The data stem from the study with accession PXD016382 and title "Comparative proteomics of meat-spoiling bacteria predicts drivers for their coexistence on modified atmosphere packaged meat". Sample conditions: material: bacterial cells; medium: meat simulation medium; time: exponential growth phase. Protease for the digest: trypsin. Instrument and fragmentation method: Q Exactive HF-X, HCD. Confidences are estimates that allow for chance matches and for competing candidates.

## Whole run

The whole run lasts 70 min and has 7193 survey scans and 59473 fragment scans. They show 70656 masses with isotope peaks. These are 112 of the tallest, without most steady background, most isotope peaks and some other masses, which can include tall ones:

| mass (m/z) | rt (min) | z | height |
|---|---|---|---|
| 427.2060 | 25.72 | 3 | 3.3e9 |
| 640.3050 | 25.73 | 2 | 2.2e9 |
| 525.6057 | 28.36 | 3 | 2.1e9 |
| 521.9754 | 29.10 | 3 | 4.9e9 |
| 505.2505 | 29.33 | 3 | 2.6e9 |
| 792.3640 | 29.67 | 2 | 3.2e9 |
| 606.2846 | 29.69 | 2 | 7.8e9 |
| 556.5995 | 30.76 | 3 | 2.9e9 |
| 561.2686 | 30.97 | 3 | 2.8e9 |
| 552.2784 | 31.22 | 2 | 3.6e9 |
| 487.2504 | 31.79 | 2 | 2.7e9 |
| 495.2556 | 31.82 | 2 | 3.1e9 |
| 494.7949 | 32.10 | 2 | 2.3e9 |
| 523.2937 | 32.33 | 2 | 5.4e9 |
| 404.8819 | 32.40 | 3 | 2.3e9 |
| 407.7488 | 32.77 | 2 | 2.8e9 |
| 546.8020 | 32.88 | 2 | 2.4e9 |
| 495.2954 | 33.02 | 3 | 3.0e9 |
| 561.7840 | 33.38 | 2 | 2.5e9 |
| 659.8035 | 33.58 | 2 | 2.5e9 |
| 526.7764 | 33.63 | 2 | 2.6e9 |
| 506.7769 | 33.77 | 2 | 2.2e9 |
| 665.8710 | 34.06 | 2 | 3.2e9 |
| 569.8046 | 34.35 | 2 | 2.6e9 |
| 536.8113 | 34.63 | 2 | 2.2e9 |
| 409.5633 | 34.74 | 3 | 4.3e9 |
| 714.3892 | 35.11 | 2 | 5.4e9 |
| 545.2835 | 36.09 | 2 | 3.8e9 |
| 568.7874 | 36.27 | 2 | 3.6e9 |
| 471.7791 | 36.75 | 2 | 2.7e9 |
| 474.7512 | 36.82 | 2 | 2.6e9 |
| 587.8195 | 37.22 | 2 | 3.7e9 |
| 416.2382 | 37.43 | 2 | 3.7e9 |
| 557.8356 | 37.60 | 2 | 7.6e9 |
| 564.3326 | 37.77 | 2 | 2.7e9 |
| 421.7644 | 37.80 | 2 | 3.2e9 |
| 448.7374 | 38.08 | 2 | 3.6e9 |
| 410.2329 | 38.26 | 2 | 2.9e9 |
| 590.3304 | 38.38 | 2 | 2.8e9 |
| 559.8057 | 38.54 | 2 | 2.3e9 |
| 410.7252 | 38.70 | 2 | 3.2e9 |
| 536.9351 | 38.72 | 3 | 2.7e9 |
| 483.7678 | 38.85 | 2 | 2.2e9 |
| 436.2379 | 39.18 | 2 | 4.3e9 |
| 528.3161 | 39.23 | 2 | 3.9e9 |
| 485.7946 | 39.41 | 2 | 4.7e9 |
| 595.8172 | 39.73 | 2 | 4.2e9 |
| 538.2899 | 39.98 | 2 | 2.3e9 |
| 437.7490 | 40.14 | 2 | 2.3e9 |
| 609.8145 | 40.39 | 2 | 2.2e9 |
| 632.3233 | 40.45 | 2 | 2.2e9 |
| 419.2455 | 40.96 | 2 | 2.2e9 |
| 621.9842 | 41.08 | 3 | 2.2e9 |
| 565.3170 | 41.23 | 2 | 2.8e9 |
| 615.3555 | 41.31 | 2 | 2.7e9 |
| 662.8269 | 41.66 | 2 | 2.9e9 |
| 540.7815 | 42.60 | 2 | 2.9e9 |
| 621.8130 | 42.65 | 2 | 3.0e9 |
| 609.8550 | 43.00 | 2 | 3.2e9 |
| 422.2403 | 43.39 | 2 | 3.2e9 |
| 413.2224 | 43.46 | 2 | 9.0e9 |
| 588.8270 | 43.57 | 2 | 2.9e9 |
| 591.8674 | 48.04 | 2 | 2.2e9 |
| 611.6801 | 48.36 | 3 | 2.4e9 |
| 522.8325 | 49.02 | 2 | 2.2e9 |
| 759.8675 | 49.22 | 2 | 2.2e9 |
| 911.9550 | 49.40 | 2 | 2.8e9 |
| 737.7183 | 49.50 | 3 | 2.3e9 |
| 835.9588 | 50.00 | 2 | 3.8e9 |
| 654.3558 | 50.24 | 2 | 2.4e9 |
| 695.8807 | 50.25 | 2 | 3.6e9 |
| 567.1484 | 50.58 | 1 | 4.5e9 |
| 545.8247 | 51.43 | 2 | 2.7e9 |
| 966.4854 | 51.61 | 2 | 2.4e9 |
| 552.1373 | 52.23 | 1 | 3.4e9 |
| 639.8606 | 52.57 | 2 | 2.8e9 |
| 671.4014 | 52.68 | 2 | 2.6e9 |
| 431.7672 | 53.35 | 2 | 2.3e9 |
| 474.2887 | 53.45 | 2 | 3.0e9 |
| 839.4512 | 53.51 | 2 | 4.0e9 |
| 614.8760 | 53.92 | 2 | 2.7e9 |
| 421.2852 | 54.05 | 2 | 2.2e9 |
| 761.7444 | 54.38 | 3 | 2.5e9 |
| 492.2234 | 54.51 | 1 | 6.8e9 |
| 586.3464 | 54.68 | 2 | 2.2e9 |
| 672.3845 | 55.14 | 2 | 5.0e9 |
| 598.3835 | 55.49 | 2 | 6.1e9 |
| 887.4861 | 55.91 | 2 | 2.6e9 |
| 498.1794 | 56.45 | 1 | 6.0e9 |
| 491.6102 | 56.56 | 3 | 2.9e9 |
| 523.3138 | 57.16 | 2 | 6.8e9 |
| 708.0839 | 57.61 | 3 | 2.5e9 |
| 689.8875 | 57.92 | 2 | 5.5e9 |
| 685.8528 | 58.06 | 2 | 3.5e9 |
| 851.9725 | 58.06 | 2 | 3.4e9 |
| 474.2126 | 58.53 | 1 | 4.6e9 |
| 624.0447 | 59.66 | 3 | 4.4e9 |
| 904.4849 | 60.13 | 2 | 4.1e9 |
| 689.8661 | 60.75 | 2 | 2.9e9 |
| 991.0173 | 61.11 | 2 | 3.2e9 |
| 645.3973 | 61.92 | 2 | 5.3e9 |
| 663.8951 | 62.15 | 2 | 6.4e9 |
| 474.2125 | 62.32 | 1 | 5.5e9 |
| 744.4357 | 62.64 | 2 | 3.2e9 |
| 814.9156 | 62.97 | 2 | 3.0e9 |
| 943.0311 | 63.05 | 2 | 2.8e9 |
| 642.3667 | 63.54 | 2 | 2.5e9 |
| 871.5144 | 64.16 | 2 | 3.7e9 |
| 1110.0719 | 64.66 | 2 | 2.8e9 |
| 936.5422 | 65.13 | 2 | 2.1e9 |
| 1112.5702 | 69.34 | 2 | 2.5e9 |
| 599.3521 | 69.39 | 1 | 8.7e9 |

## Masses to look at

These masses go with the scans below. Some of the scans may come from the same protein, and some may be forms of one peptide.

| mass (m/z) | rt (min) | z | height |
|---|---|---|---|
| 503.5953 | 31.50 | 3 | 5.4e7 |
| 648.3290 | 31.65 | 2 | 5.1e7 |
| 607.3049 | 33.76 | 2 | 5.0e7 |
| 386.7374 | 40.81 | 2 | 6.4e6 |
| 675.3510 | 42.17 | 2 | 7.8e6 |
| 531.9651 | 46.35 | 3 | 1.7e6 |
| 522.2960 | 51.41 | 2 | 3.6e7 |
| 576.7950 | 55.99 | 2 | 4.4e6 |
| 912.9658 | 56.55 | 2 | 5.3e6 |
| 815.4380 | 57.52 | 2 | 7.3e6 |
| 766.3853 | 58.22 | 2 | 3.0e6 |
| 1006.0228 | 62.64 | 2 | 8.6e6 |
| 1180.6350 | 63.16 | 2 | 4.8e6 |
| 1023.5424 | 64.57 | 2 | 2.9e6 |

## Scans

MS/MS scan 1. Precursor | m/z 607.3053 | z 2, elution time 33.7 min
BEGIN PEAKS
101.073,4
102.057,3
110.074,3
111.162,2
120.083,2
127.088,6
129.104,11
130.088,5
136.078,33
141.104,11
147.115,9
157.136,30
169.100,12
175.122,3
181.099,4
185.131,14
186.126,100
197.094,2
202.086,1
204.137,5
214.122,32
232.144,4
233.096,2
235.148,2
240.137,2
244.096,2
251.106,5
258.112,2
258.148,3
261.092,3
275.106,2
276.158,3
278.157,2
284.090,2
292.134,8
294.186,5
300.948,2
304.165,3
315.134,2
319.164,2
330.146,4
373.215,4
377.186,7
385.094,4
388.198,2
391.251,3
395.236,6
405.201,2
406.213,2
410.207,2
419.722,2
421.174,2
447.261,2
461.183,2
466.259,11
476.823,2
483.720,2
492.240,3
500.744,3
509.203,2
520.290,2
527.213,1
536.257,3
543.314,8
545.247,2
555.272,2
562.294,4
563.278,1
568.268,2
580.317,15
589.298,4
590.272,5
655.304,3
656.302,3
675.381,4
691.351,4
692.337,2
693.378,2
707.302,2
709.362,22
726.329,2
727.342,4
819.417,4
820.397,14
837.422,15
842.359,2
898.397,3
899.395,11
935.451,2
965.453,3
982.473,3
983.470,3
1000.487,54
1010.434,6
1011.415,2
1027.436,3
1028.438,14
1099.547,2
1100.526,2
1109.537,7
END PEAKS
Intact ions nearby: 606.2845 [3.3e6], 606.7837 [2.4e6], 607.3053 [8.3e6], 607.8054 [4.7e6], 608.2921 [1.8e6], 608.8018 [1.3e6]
Labelled peaks: y1 +K = 147.115; y2 +F = 294.186; y3 +T = 395.236; y5 +GQ = 580.317; y6 +E = 709.362; y7 +Q = 837.422; y8 +Y = 1000.487; y8 2+ = 500.744; b2 +NV = 214.122; b3 +Y = 377.186; y1-H2O = 129.104; y1-NH3 = 130.088; y6-H2O = 691.351; y6-NH3 = 692.337; y7-H2O = 819.417; y7-NH3 = 820.397; y7-H2O 2+ = 410.207; y8-H2O = 982.473; y8-NH3 = 983.470; b2-NH3 = 197.094; a2 = 186.126; internal QE = 258.112; internal YQ = 292.134; internal QEG = 315.134; Imm-Q = 101.073; Imm-E = 102.057; Imm-F = 120.083; Imm-Y = 136.078
Candidate: NVYQEGQTFK
Certainty: almost certain, 99%
Apparently also in the isolation window: ALEGDASYEEK/2 at m/z 606.28, with b2 = 185.131; y2 = 276.158; y3 = 405.201; y4 = 568.268; y5 = 655.304; y8 = 898.397; y9 = 1027.436

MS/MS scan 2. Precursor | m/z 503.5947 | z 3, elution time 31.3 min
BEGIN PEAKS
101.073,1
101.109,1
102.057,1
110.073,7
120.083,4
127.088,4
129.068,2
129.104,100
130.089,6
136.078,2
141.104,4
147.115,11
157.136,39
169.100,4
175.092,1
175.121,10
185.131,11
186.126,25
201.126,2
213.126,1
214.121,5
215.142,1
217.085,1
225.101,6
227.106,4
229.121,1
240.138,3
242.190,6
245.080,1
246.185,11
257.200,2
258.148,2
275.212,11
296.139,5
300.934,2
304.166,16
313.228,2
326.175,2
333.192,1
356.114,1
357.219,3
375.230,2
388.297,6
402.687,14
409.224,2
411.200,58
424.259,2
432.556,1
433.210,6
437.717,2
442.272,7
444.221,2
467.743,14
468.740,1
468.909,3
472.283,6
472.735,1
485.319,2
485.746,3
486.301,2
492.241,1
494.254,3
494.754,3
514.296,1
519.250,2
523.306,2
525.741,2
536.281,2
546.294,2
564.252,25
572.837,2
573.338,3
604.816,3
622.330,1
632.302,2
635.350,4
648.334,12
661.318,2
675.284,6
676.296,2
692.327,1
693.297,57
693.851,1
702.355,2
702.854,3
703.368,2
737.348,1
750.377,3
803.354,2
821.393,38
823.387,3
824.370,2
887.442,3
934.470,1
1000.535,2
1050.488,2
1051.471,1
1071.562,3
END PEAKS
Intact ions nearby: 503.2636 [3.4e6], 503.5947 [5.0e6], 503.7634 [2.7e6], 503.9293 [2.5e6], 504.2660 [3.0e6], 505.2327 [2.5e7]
Labelled peaks: y1 +K = 147.115; y2 +V = 246.185; y3 +E = 375.230; y4 +P = 472.283; y5 +Y = 635.350; y6 +D = 750.377; y7 +H = 887.442; y7 2+ = 444.221; y8 +L = 1000.535; y9 +A = 1071.562; y9 2+ = 536.281; y10 2+ +H = 604.816; y11 2+ +S = 648.334; y11 3+ = 432.556; b2 +NV = 214.121; b8 2+ = 437.717; b9 2+ +Y = 519.250; b11 2+ +PE = 632.302; y1-H2O = 129.104; y1-NH3 = 130.089; y3-H2O = 357.219; a2 = 186.126; Imm-K = 101.109; Imm-E = 102.057; Imm-H = 110.073; Imm-Y = 136.078
Candidate: NVSHALHDYPEVK
Certainty: almost certain, 99%

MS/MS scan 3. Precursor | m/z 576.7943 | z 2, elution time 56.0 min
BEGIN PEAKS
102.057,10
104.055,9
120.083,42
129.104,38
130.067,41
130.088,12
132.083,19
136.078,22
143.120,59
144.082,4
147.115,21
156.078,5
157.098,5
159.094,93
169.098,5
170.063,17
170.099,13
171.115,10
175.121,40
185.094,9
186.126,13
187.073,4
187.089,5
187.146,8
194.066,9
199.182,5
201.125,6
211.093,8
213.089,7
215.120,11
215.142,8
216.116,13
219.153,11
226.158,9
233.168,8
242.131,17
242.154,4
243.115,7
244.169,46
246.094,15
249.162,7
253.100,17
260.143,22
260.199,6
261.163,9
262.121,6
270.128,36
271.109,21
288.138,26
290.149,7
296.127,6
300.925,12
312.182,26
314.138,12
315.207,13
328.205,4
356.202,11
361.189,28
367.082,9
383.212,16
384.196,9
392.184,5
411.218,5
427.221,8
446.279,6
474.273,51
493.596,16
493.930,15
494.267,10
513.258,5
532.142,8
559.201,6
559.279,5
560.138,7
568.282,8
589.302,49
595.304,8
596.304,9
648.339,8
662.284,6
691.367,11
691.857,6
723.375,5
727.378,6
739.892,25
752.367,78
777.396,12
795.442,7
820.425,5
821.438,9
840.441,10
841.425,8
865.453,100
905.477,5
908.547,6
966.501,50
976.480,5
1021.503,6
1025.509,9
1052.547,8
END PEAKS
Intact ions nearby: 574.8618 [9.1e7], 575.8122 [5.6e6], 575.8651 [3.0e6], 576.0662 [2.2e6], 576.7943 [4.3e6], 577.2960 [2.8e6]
Labelled peaks: y1 +R = 175.121; y2 +D = 290.149; y3 +A = 361.189; y4 +L = 474.273; y5 +D = 589.302; y6 +Y = 752.367; y7 +L = 865.453; y8 +T = 966.501; b2 +WT = 288.138; b2-H2O = 270.128; b3-H2O = 383.212; a2 = 260.143; p-NH3 2+ = 568.282; internal LYD = 392.184; Imm-Y = 136.078; Imm-W = 159.094
Candidate: WTLYDLADR
Certainty: almost certain, 99%

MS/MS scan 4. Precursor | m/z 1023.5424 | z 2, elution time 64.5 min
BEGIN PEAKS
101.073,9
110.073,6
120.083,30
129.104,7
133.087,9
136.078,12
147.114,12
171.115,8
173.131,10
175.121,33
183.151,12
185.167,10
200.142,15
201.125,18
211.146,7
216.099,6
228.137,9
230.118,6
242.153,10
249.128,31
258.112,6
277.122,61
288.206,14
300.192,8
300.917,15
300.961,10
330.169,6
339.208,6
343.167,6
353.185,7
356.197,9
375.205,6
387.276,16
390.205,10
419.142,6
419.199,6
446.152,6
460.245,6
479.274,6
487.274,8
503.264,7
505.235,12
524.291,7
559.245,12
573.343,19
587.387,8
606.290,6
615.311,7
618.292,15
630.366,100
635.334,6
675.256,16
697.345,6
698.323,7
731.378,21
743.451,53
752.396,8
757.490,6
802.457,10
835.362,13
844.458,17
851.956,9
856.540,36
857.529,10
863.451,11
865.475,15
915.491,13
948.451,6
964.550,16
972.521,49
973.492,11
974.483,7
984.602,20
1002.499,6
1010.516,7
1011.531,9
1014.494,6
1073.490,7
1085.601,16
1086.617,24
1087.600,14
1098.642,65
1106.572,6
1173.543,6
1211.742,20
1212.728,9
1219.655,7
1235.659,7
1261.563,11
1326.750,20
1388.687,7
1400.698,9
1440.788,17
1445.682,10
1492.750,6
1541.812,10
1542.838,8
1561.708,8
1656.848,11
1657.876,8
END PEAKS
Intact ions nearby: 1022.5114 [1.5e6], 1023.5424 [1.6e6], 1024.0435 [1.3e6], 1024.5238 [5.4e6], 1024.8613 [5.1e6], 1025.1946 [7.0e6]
Labelled peaks: y1 +R = 175.121; y2 +L = 288.206; y3 +V = 387.276; y5 +GE = 573.343; y6 +G = 630.366; y7 +L = 743.451; y8 +L = 856.540; y9 +Q = 984.602; y10 +N = 1098.642; y11 +I = 1211.742; y12 +D = 1326.750; y13 +N = 1440.788; b2 +FE = 277.122; b3 +L = 390.205; b4 +D = 505.235; b5 +T = 606.290; b7 +ND = 835.362; b8 +I = 948.451; a2 = 249.128; internal LG = 171.115; internal IN-CO = 200.142; internal TN = 216.099; internal IN = 228.137; internal QL = 242.153; internal LDT = 330.169; internal NDI = 343.167; internal INQ = 356.197; Imm-Q = 101.073; Imm-F = 120.083
Candidate: FELDTNDINQLLGGEVLR
Certainty: almost certain, 99%
Apparently also in the isolation window: LIHTATDIVTQGYEEGEELGAILDQAER/3 at m/z 1024.53, with y3 = 375.205; y4 = 503.264; y5 = 618.292; y6 = 731.378; y7 = 844.458; y9 = 972.521; y10 = 1085.601

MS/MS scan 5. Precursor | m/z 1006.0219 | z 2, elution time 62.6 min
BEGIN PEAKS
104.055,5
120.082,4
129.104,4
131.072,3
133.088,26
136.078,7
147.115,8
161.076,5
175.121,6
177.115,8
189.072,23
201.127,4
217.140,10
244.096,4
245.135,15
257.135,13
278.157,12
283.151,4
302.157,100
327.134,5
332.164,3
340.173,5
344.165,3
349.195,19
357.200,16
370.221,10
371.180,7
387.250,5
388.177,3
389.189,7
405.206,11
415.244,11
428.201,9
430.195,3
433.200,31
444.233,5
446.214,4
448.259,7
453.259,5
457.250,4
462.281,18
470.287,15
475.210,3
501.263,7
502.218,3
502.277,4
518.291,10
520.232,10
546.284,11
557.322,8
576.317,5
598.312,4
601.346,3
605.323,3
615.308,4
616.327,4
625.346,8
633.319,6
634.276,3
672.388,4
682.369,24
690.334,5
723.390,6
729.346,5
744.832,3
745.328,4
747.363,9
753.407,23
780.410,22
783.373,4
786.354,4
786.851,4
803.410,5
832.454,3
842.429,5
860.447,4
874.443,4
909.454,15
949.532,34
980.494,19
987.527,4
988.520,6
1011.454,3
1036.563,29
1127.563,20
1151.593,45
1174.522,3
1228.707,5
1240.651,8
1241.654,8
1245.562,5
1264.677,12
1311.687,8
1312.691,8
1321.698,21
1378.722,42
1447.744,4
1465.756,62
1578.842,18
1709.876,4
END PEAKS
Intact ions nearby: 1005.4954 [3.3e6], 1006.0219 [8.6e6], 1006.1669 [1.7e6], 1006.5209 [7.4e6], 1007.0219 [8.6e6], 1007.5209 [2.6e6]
Labelled peaks: y1 +K = 147.115; y2 +M = 278.157; y3 +A = 349.195; y4 +L = 462.281; y5 +Y = 625.346; y6 +G = 682.369; y7 +A = 753.407; y9 +PV = 949.532; y10 +S = 1036.563; y11 +D = 1151.593; y12 +I = 1264.677; y13 +G = 1321.698; y14 +G = 1378.722; y15 +S = 1465.756; y16 +L = 1578.842; y17 +M = 1709.876; b2 +GM = 189.072; b3 +L = 302.157; b4 +M = 433.200; b5 +L = 546.284; b6 +S = 633.319; b7 +G = 690.334; b8 +G = 747.363; b9 +I = 860.447; y1-H2O = 129.104; y15-H2O = 1447.744; b6-H2O = 615.308; b8-H2O = 729.346; a2 = 161.076; a4 = 405.206; a5 = 518.291; a6 = 605.323; a9 = 832.454; internal LS = 201.127; internal ML-CO = 217.140; internal ML = 245.135; internal MLSG = 389.189; internal PVAGYL = 601.346; Imm-M = 104.055; Imm-Y = 136.078
Candidate: GMLMLSGGIDSPVAGYLAMK
Certainty: almost certain, 99%

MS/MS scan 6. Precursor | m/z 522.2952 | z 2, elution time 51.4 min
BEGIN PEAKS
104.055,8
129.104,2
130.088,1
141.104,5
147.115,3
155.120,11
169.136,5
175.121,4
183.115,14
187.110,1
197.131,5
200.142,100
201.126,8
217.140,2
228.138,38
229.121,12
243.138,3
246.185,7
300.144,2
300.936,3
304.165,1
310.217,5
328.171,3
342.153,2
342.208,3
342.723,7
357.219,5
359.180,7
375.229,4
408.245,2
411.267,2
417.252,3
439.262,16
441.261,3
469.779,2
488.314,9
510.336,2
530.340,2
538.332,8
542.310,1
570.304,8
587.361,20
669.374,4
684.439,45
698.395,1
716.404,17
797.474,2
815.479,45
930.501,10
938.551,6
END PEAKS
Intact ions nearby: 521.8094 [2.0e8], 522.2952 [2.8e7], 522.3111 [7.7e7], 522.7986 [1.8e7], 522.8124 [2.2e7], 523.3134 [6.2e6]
Labelled peaks: y1 +R = 175.121; y2 +E = 304.165; y3 +I = 417.252; y4 +L = 530.340; y5 +G = 587.361; y6 +E = 716.404; y7 +V = 815.479; y8 +D = 930.501; b2 +LD = 229.121; y6-H2O = 698.395; a2 = 201.126
Candidate: LDVEGLIER
Certainty: highly likely, 90%

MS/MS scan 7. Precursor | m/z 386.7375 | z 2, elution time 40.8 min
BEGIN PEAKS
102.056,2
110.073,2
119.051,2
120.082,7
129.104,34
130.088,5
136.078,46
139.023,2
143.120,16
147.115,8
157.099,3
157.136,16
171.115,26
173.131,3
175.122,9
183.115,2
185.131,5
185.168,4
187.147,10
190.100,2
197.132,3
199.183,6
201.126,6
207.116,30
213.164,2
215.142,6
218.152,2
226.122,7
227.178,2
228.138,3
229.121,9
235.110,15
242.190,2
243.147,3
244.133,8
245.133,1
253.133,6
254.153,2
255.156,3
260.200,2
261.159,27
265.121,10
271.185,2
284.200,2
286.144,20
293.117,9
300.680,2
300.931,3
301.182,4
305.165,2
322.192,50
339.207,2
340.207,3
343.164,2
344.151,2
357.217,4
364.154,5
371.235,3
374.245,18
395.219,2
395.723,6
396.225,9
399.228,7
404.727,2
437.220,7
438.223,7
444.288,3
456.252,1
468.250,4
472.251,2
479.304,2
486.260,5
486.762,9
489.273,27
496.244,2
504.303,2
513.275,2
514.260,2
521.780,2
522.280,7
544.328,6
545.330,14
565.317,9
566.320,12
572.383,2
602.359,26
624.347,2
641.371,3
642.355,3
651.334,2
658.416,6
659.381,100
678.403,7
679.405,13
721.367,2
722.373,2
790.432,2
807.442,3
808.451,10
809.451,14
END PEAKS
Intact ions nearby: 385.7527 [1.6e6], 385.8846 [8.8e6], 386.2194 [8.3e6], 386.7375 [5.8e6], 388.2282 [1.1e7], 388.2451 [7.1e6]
Labelled peaks: y1 +K = 147.115; y2 +N = 261.159; y3 +L = 374.245; y4 +D = 489.273; y5 +L = 602.359; y6 +G = 659.381; b2 +LG = 171.115; b3 +L = 284.200; b4 +D = 399.228; y1-H2O = 129.104; y1-NH3 = 130.088; y2-H2O = 243.147; y2-NH3 = 244.133; y3-NH3 = 357.217; y4-NH3 = 472.251; y6-H2O = 641.371; y6-NH3 = 642.355; a2 = 143.120; a4 = 371.235; internal GLD = 286.144; internal DLN = 343.164; internal LDLN = 456.252
Candidate: LGLDLNK
Certainty: almost certain, 98%
Apparently also in the isolation window: LAYEIKDFR/3 at m/z 385.55, with y1 = 175.122; b2 = 185.131; y2 = 322.192; y3 = 437.220; y4 = 565.317; y5 = 678.403; y6 = 807.442

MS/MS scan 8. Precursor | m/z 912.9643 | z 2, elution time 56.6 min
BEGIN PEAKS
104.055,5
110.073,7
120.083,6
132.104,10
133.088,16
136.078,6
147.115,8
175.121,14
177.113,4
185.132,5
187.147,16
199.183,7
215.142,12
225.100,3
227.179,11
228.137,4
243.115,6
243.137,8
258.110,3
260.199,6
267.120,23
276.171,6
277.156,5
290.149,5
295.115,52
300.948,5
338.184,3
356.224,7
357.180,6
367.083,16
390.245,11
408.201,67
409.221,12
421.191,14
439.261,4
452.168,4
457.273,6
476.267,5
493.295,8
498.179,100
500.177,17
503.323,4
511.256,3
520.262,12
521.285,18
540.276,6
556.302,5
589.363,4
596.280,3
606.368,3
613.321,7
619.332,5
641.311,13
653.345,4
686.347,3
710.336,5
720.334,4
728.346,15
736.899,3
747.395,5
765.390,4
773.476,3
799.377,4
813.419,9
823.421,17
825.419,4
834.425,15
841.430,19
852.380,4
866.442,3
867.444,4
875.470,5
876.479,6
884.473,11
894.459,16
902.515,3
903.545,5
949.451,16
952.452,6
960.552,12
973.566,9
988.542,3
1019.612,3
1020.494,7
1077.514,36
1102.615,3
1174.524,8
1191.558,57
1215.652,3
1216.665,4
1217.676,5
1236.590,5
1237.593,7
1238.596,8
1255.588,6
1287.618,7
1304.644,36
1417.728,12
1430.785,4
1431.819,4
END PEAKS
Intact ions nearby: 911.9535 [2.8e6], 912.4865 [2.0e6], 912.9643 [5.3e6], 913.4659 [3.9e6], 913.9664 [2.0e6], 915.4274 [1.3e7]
Labelled peaks: y1 +R = 175.121; y2 +D = 290.149; y3 +M = 421.191; y4 +V = 520.262; y5 +V = 619.332; y6 +Q = 747.395; y7 +S = 834.425; y8 +D = 949.451; y9 +A = 1020.494; y10 +G = 1077.514; y11 +N = 1191.558; y11 2+ = 596.280; y12 +L = 1304.644; y13 +L = 1417.728; b2 +MY = 295.115; b3 +L = 408.201; b4 +L = 521.285; b8 = 876.479; y11-NH3 = 1174.524; y12-NH3 = 1287.618; a2 = 267.120; internal LL-CO = 199.183; internal LL = 227.179; internal LN = 228.137; internal YL = 277.156; internal YLL = 390.245; Imm-M = 104.055; Imm-Y = 136.078
Candidate: MYLLLNGADSQVVMDR
Certainty: almost certain, 99%

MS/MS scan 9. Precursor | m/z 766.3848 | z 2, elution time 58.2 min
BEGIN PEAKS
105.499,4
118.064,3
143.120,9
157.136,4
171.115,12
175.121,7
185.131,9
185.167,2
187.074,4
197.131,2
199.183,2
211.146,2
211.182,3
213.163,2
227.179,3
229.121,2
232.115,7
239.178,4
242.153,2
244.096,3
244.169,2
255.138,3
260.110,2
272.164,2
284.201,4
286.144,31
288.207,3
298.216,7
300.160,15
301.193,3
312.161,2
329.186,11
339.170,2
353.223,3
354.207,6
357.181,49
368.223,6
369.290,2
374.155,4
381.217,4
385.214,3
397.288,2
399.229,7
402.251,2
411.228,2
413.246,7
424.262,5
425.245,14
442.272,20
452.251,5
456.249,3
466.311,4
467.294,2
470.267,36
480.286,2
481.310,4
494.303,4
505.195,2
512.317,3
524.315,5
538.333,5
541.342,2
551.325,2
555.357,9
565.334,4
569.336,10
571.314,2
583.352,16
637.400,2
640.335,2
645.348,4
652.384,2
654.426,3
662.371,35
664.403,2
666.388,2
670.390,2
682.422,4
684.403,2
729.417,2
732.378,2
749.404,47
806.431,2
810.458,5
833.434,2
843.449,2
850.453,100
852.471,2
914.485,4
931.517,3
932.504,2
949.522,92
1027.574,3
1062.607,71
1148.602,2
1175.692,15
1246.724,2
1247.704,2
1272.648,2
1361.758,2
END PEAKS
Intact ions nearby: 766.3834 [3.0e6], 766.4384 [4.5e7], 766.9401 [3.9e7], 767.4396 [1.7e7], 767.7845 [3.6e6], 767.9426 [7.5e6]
Labelled peaks: y2 +PK = 244.169; y7 = 843.449; y8 +A = 914.485; y9 +I = 1027.574; y11 +NM = 1272.648; b2 +C[+57.0215]V = 260.110; b3 +N = 374.155; b4 +M = 505.195; a2 = 232.115
Candidate: C[+57.0215]VNMIADLWNAPK
Certainty: highly likely, 90%
Apparently also in the isolation window: GLDALLVTSPYNLR/2 at m/z 766.44, with b2 = 171.115; y1 = 175.121; b3 = 286.144; y2 = 288.207; b4 = 357.181; y3 = 402.251; b5 = 470.267; b6 = 583.352; y5 = 662.371; b7 = 682.422; y6 = 749.404; y7 = 850.453; y8 = 949.522; y9 = 1062.607; y10 = 1175.692; y12 = 1361.758

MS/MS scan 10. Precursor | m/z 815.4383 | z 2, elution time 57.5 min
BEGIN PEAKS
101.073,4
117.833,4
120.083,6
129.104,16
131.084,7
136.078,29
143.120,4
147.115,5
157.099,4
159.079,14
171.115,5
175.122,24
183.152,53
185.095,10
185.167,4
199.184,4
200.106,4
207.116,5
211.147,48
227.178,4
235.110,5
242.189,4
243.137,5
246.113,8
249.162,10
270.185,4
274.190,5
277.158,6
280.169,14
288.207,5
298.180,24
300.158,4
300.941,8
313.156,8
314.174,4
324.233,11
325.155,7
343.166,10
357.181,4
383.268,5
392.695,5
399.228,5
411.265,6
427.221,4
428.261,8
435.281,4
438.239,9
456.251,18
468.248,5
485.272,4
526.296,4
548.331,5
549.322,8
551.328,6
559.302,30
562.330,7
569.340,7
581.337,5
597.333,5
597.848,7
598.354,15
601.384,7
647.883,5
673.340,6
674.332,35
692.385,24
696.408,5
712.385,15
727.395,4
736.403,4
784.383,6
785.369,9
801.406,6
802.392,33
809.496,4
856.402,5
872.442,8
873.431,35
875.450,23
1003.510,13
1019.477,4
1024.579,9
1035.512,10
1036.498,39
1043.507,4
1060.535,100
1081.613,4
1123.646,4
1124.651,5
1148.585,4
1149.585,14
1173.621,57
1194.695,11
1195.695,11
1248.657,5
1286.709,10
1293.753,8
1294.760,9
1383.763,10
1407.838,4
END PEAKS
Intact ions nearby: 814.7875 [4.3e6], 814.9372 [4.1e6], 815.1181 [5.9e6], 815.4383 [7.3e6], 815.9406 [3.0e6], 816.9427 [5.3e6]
Labelled peaks: y1 +R = 175.122; y2 +L = 288.207; y3 +F = 435.281; y4 +N = 549.322; y5 +Y = 712.385; y6 +Y = 875.450; y7 +Q = 1003.510; y8 +G = 1060.535; y9 +I = 1173.621; y10 +I = 1286.709; y11 +P = 1383.763; y11 2+ = 692.385; b2 +SA = 159.079; b3 +S = 246.113; b4 +P = 343.166; b5 +I = 456.251; b6 +I = 569.340; y8-NH3 = 1043.507; b4-H2O = 325.155; b5-H2O = 438.239; b6-H2O = 551.328; b8-H2O = 736.403; a2 = 131.084; internal SPI-H2O = 280.169; internal SPI = 298.180; internal PII = 324.233; internal SPII = 411.265; Imm-Q = 101.073; Imm-F = 120.083; Imm-Y = 136.078
Candidate: SASPIIGQYYNFLR with an M+1 precursor
Certainty: almost certain, 99%

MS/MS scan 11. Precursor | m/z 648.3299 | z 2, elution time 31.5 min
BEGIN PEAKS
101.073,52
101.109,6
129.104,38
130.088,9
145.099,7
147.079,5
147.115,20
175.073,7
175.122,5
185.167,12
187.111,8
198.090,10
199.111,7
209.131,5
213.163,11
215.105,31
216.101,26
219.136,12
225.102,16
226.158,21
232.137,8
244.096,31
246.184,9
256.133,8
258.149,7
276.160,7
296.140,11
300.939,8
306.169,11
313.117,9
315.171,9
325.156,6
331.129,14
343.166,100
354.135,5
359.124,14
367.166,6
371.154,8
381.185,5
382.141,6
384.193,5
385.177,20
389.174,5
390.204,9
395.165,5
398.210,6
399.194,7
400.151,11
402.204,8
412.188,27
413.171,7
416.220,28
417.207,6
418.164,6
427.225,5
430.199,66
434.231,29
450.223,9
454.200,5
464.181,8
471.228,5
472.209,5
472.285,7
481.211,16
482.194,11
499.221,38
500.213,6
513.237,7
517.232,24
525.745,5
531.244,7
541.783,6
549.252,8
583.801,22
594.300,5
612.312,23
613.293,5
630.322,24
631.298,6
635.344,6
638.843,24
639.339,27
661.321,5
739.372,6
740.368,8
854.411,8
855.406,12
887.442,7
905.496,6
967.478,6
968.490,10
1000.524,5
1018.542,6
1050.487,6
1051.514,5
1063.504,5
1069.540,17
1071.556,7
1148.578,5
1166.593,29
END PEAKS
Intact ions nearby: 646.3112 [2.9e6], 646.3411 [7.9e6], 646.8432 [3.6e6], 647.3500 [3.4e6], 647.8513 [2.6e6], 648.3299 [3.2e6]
Against scan 2, the neutral mass is about 213.12 Da lighter. The peaks in common include that scan's y1, y2, y4, y5, y7, y8 and y9. Moved by the same mass, divided by the ion's charge: that scan's b11 2+ to 525.745 (b9 2+ here).
Labelled peaks: y1 +K = 147.115; y2 +V = 246.184; y4 +PE = 472.285; y5 +Y = 635.344; y7 +HD = 887.442; y8 +L = 1000.524; y9 +A = 1071.556; b2 +SH = 225.102; b3 +A = 296.140; b6 +LHD = 661.321; b9 +YPE = 1050.487; b9 2+ = 525.745; y1-H2O = 129.104; y1-NH3 = 130.088; Imm-K = 101.109
Candidate: SHALHDYPEVK
Certainty: highly likely, 85%

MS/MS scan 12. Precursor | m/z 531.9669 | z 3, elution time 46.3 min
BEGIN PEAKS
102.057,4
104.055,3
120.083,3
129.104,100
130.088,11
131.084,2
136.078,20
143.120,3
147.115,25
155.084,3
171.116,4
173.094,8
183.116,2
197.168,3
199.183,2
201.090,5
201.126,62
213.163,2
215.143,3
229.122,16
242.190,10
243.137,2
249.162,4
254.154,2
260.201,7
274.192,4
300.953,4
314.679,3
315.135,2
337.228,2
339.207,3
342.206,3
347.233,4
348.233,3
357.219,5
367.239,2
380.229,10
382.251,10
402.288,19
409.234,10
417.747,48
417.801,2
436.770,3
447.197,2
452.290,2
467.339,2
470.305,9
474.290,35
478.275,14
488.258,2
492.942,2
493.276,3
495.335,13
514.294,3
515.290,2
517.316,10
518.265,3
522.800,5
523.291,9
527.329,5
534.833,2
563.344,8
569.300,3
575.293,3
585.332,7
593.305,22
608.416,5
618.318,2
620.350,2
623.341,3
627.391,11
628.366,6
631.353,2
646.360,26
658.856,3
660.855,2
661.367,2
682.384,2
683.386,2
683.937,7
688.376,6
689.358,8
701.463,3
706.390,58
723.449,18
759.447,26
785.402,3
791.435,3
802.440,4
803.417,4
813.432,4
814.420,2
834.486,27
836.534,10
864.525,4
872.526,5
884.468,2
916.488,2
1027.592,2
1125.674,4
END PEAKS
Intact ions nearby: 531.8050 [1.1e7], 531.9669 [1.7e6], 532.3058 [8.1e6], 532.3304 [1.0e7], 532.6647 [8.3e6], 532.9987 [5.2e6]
Labelled peaks: y1 +K = 147.115; y5 = 618.318; y6 +A = 689.358; y7 +L = 802.440; b3 2+ +TKD = 173.094; b5 +VA = 515.290; b7 +LY = 791.435; y1-H2O = 129.104; y1-NH3 = 130.088; y3-H2O = 357.219; Imm-E = 102.057; Imm-Y = 136.078
Candidate: TKDVALYLANEVEK with an M+1 precursor
Certainty: more likely than not, 75%

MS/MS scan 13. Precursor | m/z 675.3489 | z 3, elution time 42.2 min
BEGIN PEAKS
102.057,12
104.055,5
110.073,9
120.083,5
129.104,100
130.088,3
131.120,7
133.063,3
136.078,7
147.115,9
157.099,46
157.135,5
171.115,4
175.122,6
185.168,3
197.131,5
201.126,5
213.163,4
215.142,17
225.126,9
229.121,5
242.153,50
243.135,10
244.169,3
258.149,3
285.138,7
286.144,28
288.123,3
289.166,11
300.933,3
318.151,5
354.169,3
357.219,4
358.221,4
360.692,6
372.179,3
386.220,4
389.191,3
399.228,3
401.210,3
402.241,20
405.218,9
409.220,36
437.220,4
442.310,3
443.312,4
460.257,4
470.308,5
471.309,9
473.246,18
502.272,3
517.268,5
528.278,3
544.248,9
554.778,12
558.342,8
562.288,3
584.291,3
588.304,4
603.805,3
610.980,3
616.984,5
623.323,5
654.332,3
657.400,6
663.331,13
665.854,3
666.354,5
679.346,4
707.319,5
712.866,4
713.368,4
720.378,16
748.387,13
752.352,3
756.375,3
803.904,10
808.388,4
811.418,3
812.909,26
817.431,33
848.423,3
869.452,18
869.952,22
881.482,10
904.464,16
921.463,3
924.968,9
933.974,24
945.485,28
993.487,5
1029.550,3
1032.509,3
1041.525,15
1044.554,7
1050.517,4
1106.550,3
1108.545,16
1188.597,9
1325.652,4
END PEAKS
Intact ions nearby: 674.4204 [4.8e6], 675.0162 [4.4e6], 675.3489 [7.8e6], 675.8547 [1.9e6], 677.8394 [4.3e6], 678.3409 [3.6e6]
Labelled peaks: y1 +R = 175.122; y4 +TSP = 460.257; y5 +Y = 623.323; y6 +P = 720.378; y6 2+ = 360.692; y7 +P = 817.431; y7 2+ = 409.220; y8 +S = 904.464; y9 +H = 1041.525; y10 +F = 1188.597; y11 +H = 1325.652; y11 2+ = 663.331; y12 2+ +V = 712.866; y13 2+ +A = 748.387; y14 2+ +E = 812.909; y15 2+ +I = 869.452; y16 2+ +E = 933.974; b2 +GV = 157.099; b3 +E = 286.144; b4 +I = 399.228; b5 +E = 528.278; b11 2+ = 603.805; y11-H2O 2+ = 654.332; y14-H2O 2+ = 803.904; y16-H2O 2+ = 924.968; a2 = 129.104; a3 = 258.149; internal AV = 171.115; internal VE-CO = 201.126; internal EI-CO = 215.142; internal EI-H2O = 225.126; internal VE = 229.121; internal EI = 243.135; internal HF = 285.138; internal EIE-H2O = 354.169; internal EIE = 372.179; internal EAVH = 437.220; Imm-E = 102.057; Imm-H = 110.073; Imm-F = 120.083; Imm-Y = 136.078; y12 2+ 13C = 713.368; y15 2+ 13C = 869.952
Candidate: GVEIEAVHFHSPPYTSPR with an M+1 precursor
Certainty: almost certain, 99%

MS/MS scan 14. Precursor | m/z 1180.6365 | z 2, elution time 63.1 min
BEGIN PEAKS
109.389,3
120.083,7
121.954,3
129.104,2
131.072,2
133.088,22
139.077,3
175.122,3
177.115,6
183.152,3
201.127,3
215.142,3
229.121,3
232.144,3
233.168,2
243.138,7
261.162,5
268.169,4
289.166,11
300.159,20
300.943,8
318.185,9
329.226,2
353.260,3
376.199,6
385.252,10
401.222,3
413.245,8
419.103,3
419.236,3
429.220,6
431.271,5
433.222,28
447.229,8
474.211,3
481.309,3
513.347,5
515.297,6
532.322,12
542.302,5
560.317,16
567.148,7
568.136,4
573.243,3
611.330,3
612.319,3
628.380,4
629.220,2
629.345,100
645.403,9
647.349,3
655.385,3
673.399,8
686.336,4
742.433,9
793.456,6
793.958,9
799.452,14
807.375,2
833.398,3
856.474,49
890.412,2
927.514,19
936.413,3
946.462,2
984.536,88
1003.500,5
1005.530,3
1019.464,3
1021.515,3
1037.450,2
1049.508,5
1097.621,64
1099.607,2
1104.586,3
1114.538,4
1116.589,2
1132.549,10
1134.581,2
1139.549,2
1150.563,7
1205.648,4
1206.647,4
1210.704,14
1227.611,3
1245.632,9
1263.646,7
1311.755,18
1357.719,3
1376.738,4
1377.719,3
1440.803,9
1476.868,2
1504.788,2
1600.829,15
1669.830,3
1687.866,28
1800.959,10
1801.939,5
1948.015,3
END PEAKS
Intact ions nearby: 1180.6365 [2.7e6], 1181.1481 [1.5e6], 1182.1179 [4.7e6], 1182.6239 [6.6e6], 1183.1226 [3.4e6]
Labelled peaks: y1 +R = 175.122; y2 +G = 232.144; y3 +G = 289.166; y4 +S = 376.199; y5 +G = 433.222; y7 +PV = 629.345; y8 +L = 742.433; y9 +G = 799.452; y10 +G = 856.474; y11 +A = 927.514; y12 +G = 984.536; y13 +I = 1097.621; y14 +I = 1210.704; y15 +T = 1311.755; y16 +E = 1440.803; y17 +C[+57.0215] = 1600.829; y18 +S = 1687.866; y19 +L = 1800.959; y20 +F = 1948.015; b2 +LE = 243.138; b3 +G = 300.159; b4 +L = 413.245; b5 +F = 560.317; b6 +L = 673.399; b9 +SC[+57.0215]E = 1049.508; b10 +T = 1150.563; b11 +I = 1263.646; b12 +I = 1376.738; b14 +GA = 1504.788; y7-H2O = 611.330; y7-NH3 = 612.319; b5-H2O = 542.302; b6-H2O = 655.385; b10-H2O = 1132.549; b11-H2O = 1245.632; a2 = 215.142; a4 = 385.252; a5 = 532.322; a6 = 645.403; a9 = 1021.515; internal LS = 201.127; internal LF-CO = 233.168; internal LF = 261.162; internal GLP = 268.169; internal GLF = 318.185; internal GLFL = 431.271; internal EGLF = 447.229; Imm-F = 120.083
Candidate: LEGLFLSC[+57.0215]ETIIGAGGLPVGSGGR
Certainty: about even, 50%
Could also be: LEGLFLSC[+57.0215]ETILGAGGLPVGSGGR (about even, 50%)
The sequence fits with Ile and with Leu.

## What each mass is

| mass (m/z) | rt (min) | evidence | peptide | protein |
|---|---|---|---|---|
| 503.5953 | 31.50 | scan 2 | NVSHALHDYPEVK | thiI |
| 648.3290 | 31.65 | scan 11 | SHALHDYPEVK | thiI |
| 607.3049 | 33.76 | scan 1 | NVYQEGQTFK | thiI |
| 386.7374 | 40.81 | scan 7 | LGLDLNK | Glutamate decarboxylase (A0A2R8A1L6) |
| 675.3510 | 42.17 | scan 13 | GVEIEAVHFHSPPYTSPR with an M+1 precursor | thiI |
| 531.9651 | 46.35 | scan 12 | TKDVALYLANEVEK with an M+1 precursor (uncertain) | Glutamate decarboxylase (A0A2R8A1L6), if the peptide is right |
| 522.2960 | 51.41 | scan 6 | LDVEGLIER | thiI |
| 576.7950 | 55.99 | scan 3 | WTLYDLADR | Glutamate decarboxylase (A0A2R8A1L6) |
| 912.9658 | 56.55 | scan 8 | MYLLLNGADSQVVMDR | thiI |
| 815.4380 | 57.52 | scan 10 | SASPIIGQYYNFLR with an M+1 precursor | Glutamate decarboxylase (A0A2R8A1L6) |
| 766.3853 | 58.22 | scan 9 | C[+57.0215]VNMIADLWNAPK | Glutamate decarboxylase (A0A2R8A1L6) |
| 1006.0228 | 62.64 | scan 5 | GMLMLSGGIDSPVAGYLAMK | thiI |
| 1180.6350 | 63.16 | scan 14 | LEGLFLSC[+57.0215]ETIIGAGGLPVGSGGR (I or L uncertain) | thiI |
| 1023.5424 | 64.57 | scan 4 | FELDTNDINQLLGGEVLR | thiI |

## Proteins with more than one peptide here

- Scans 1, 2, 4, 5, 6, 8, 11, 13 and 14: 9 peptides of Probable tRNA sulfurtransferase (thiI, A0A7Z8CWH5). These scans cover residues 30-42, 50-65, 98-107, 117-134, 156-199, 201-218 and 369-377 of its 405 residues.
- Scans 3, 7, 9 and 10: 4 peptides of Glutamate decarboxylase (CKN69_11410, A0A2R8A1L6). These scans cover residues 101-113, 147-153, 322-335 and 388-396 of its 466 residues. Scan 12 may belong here too.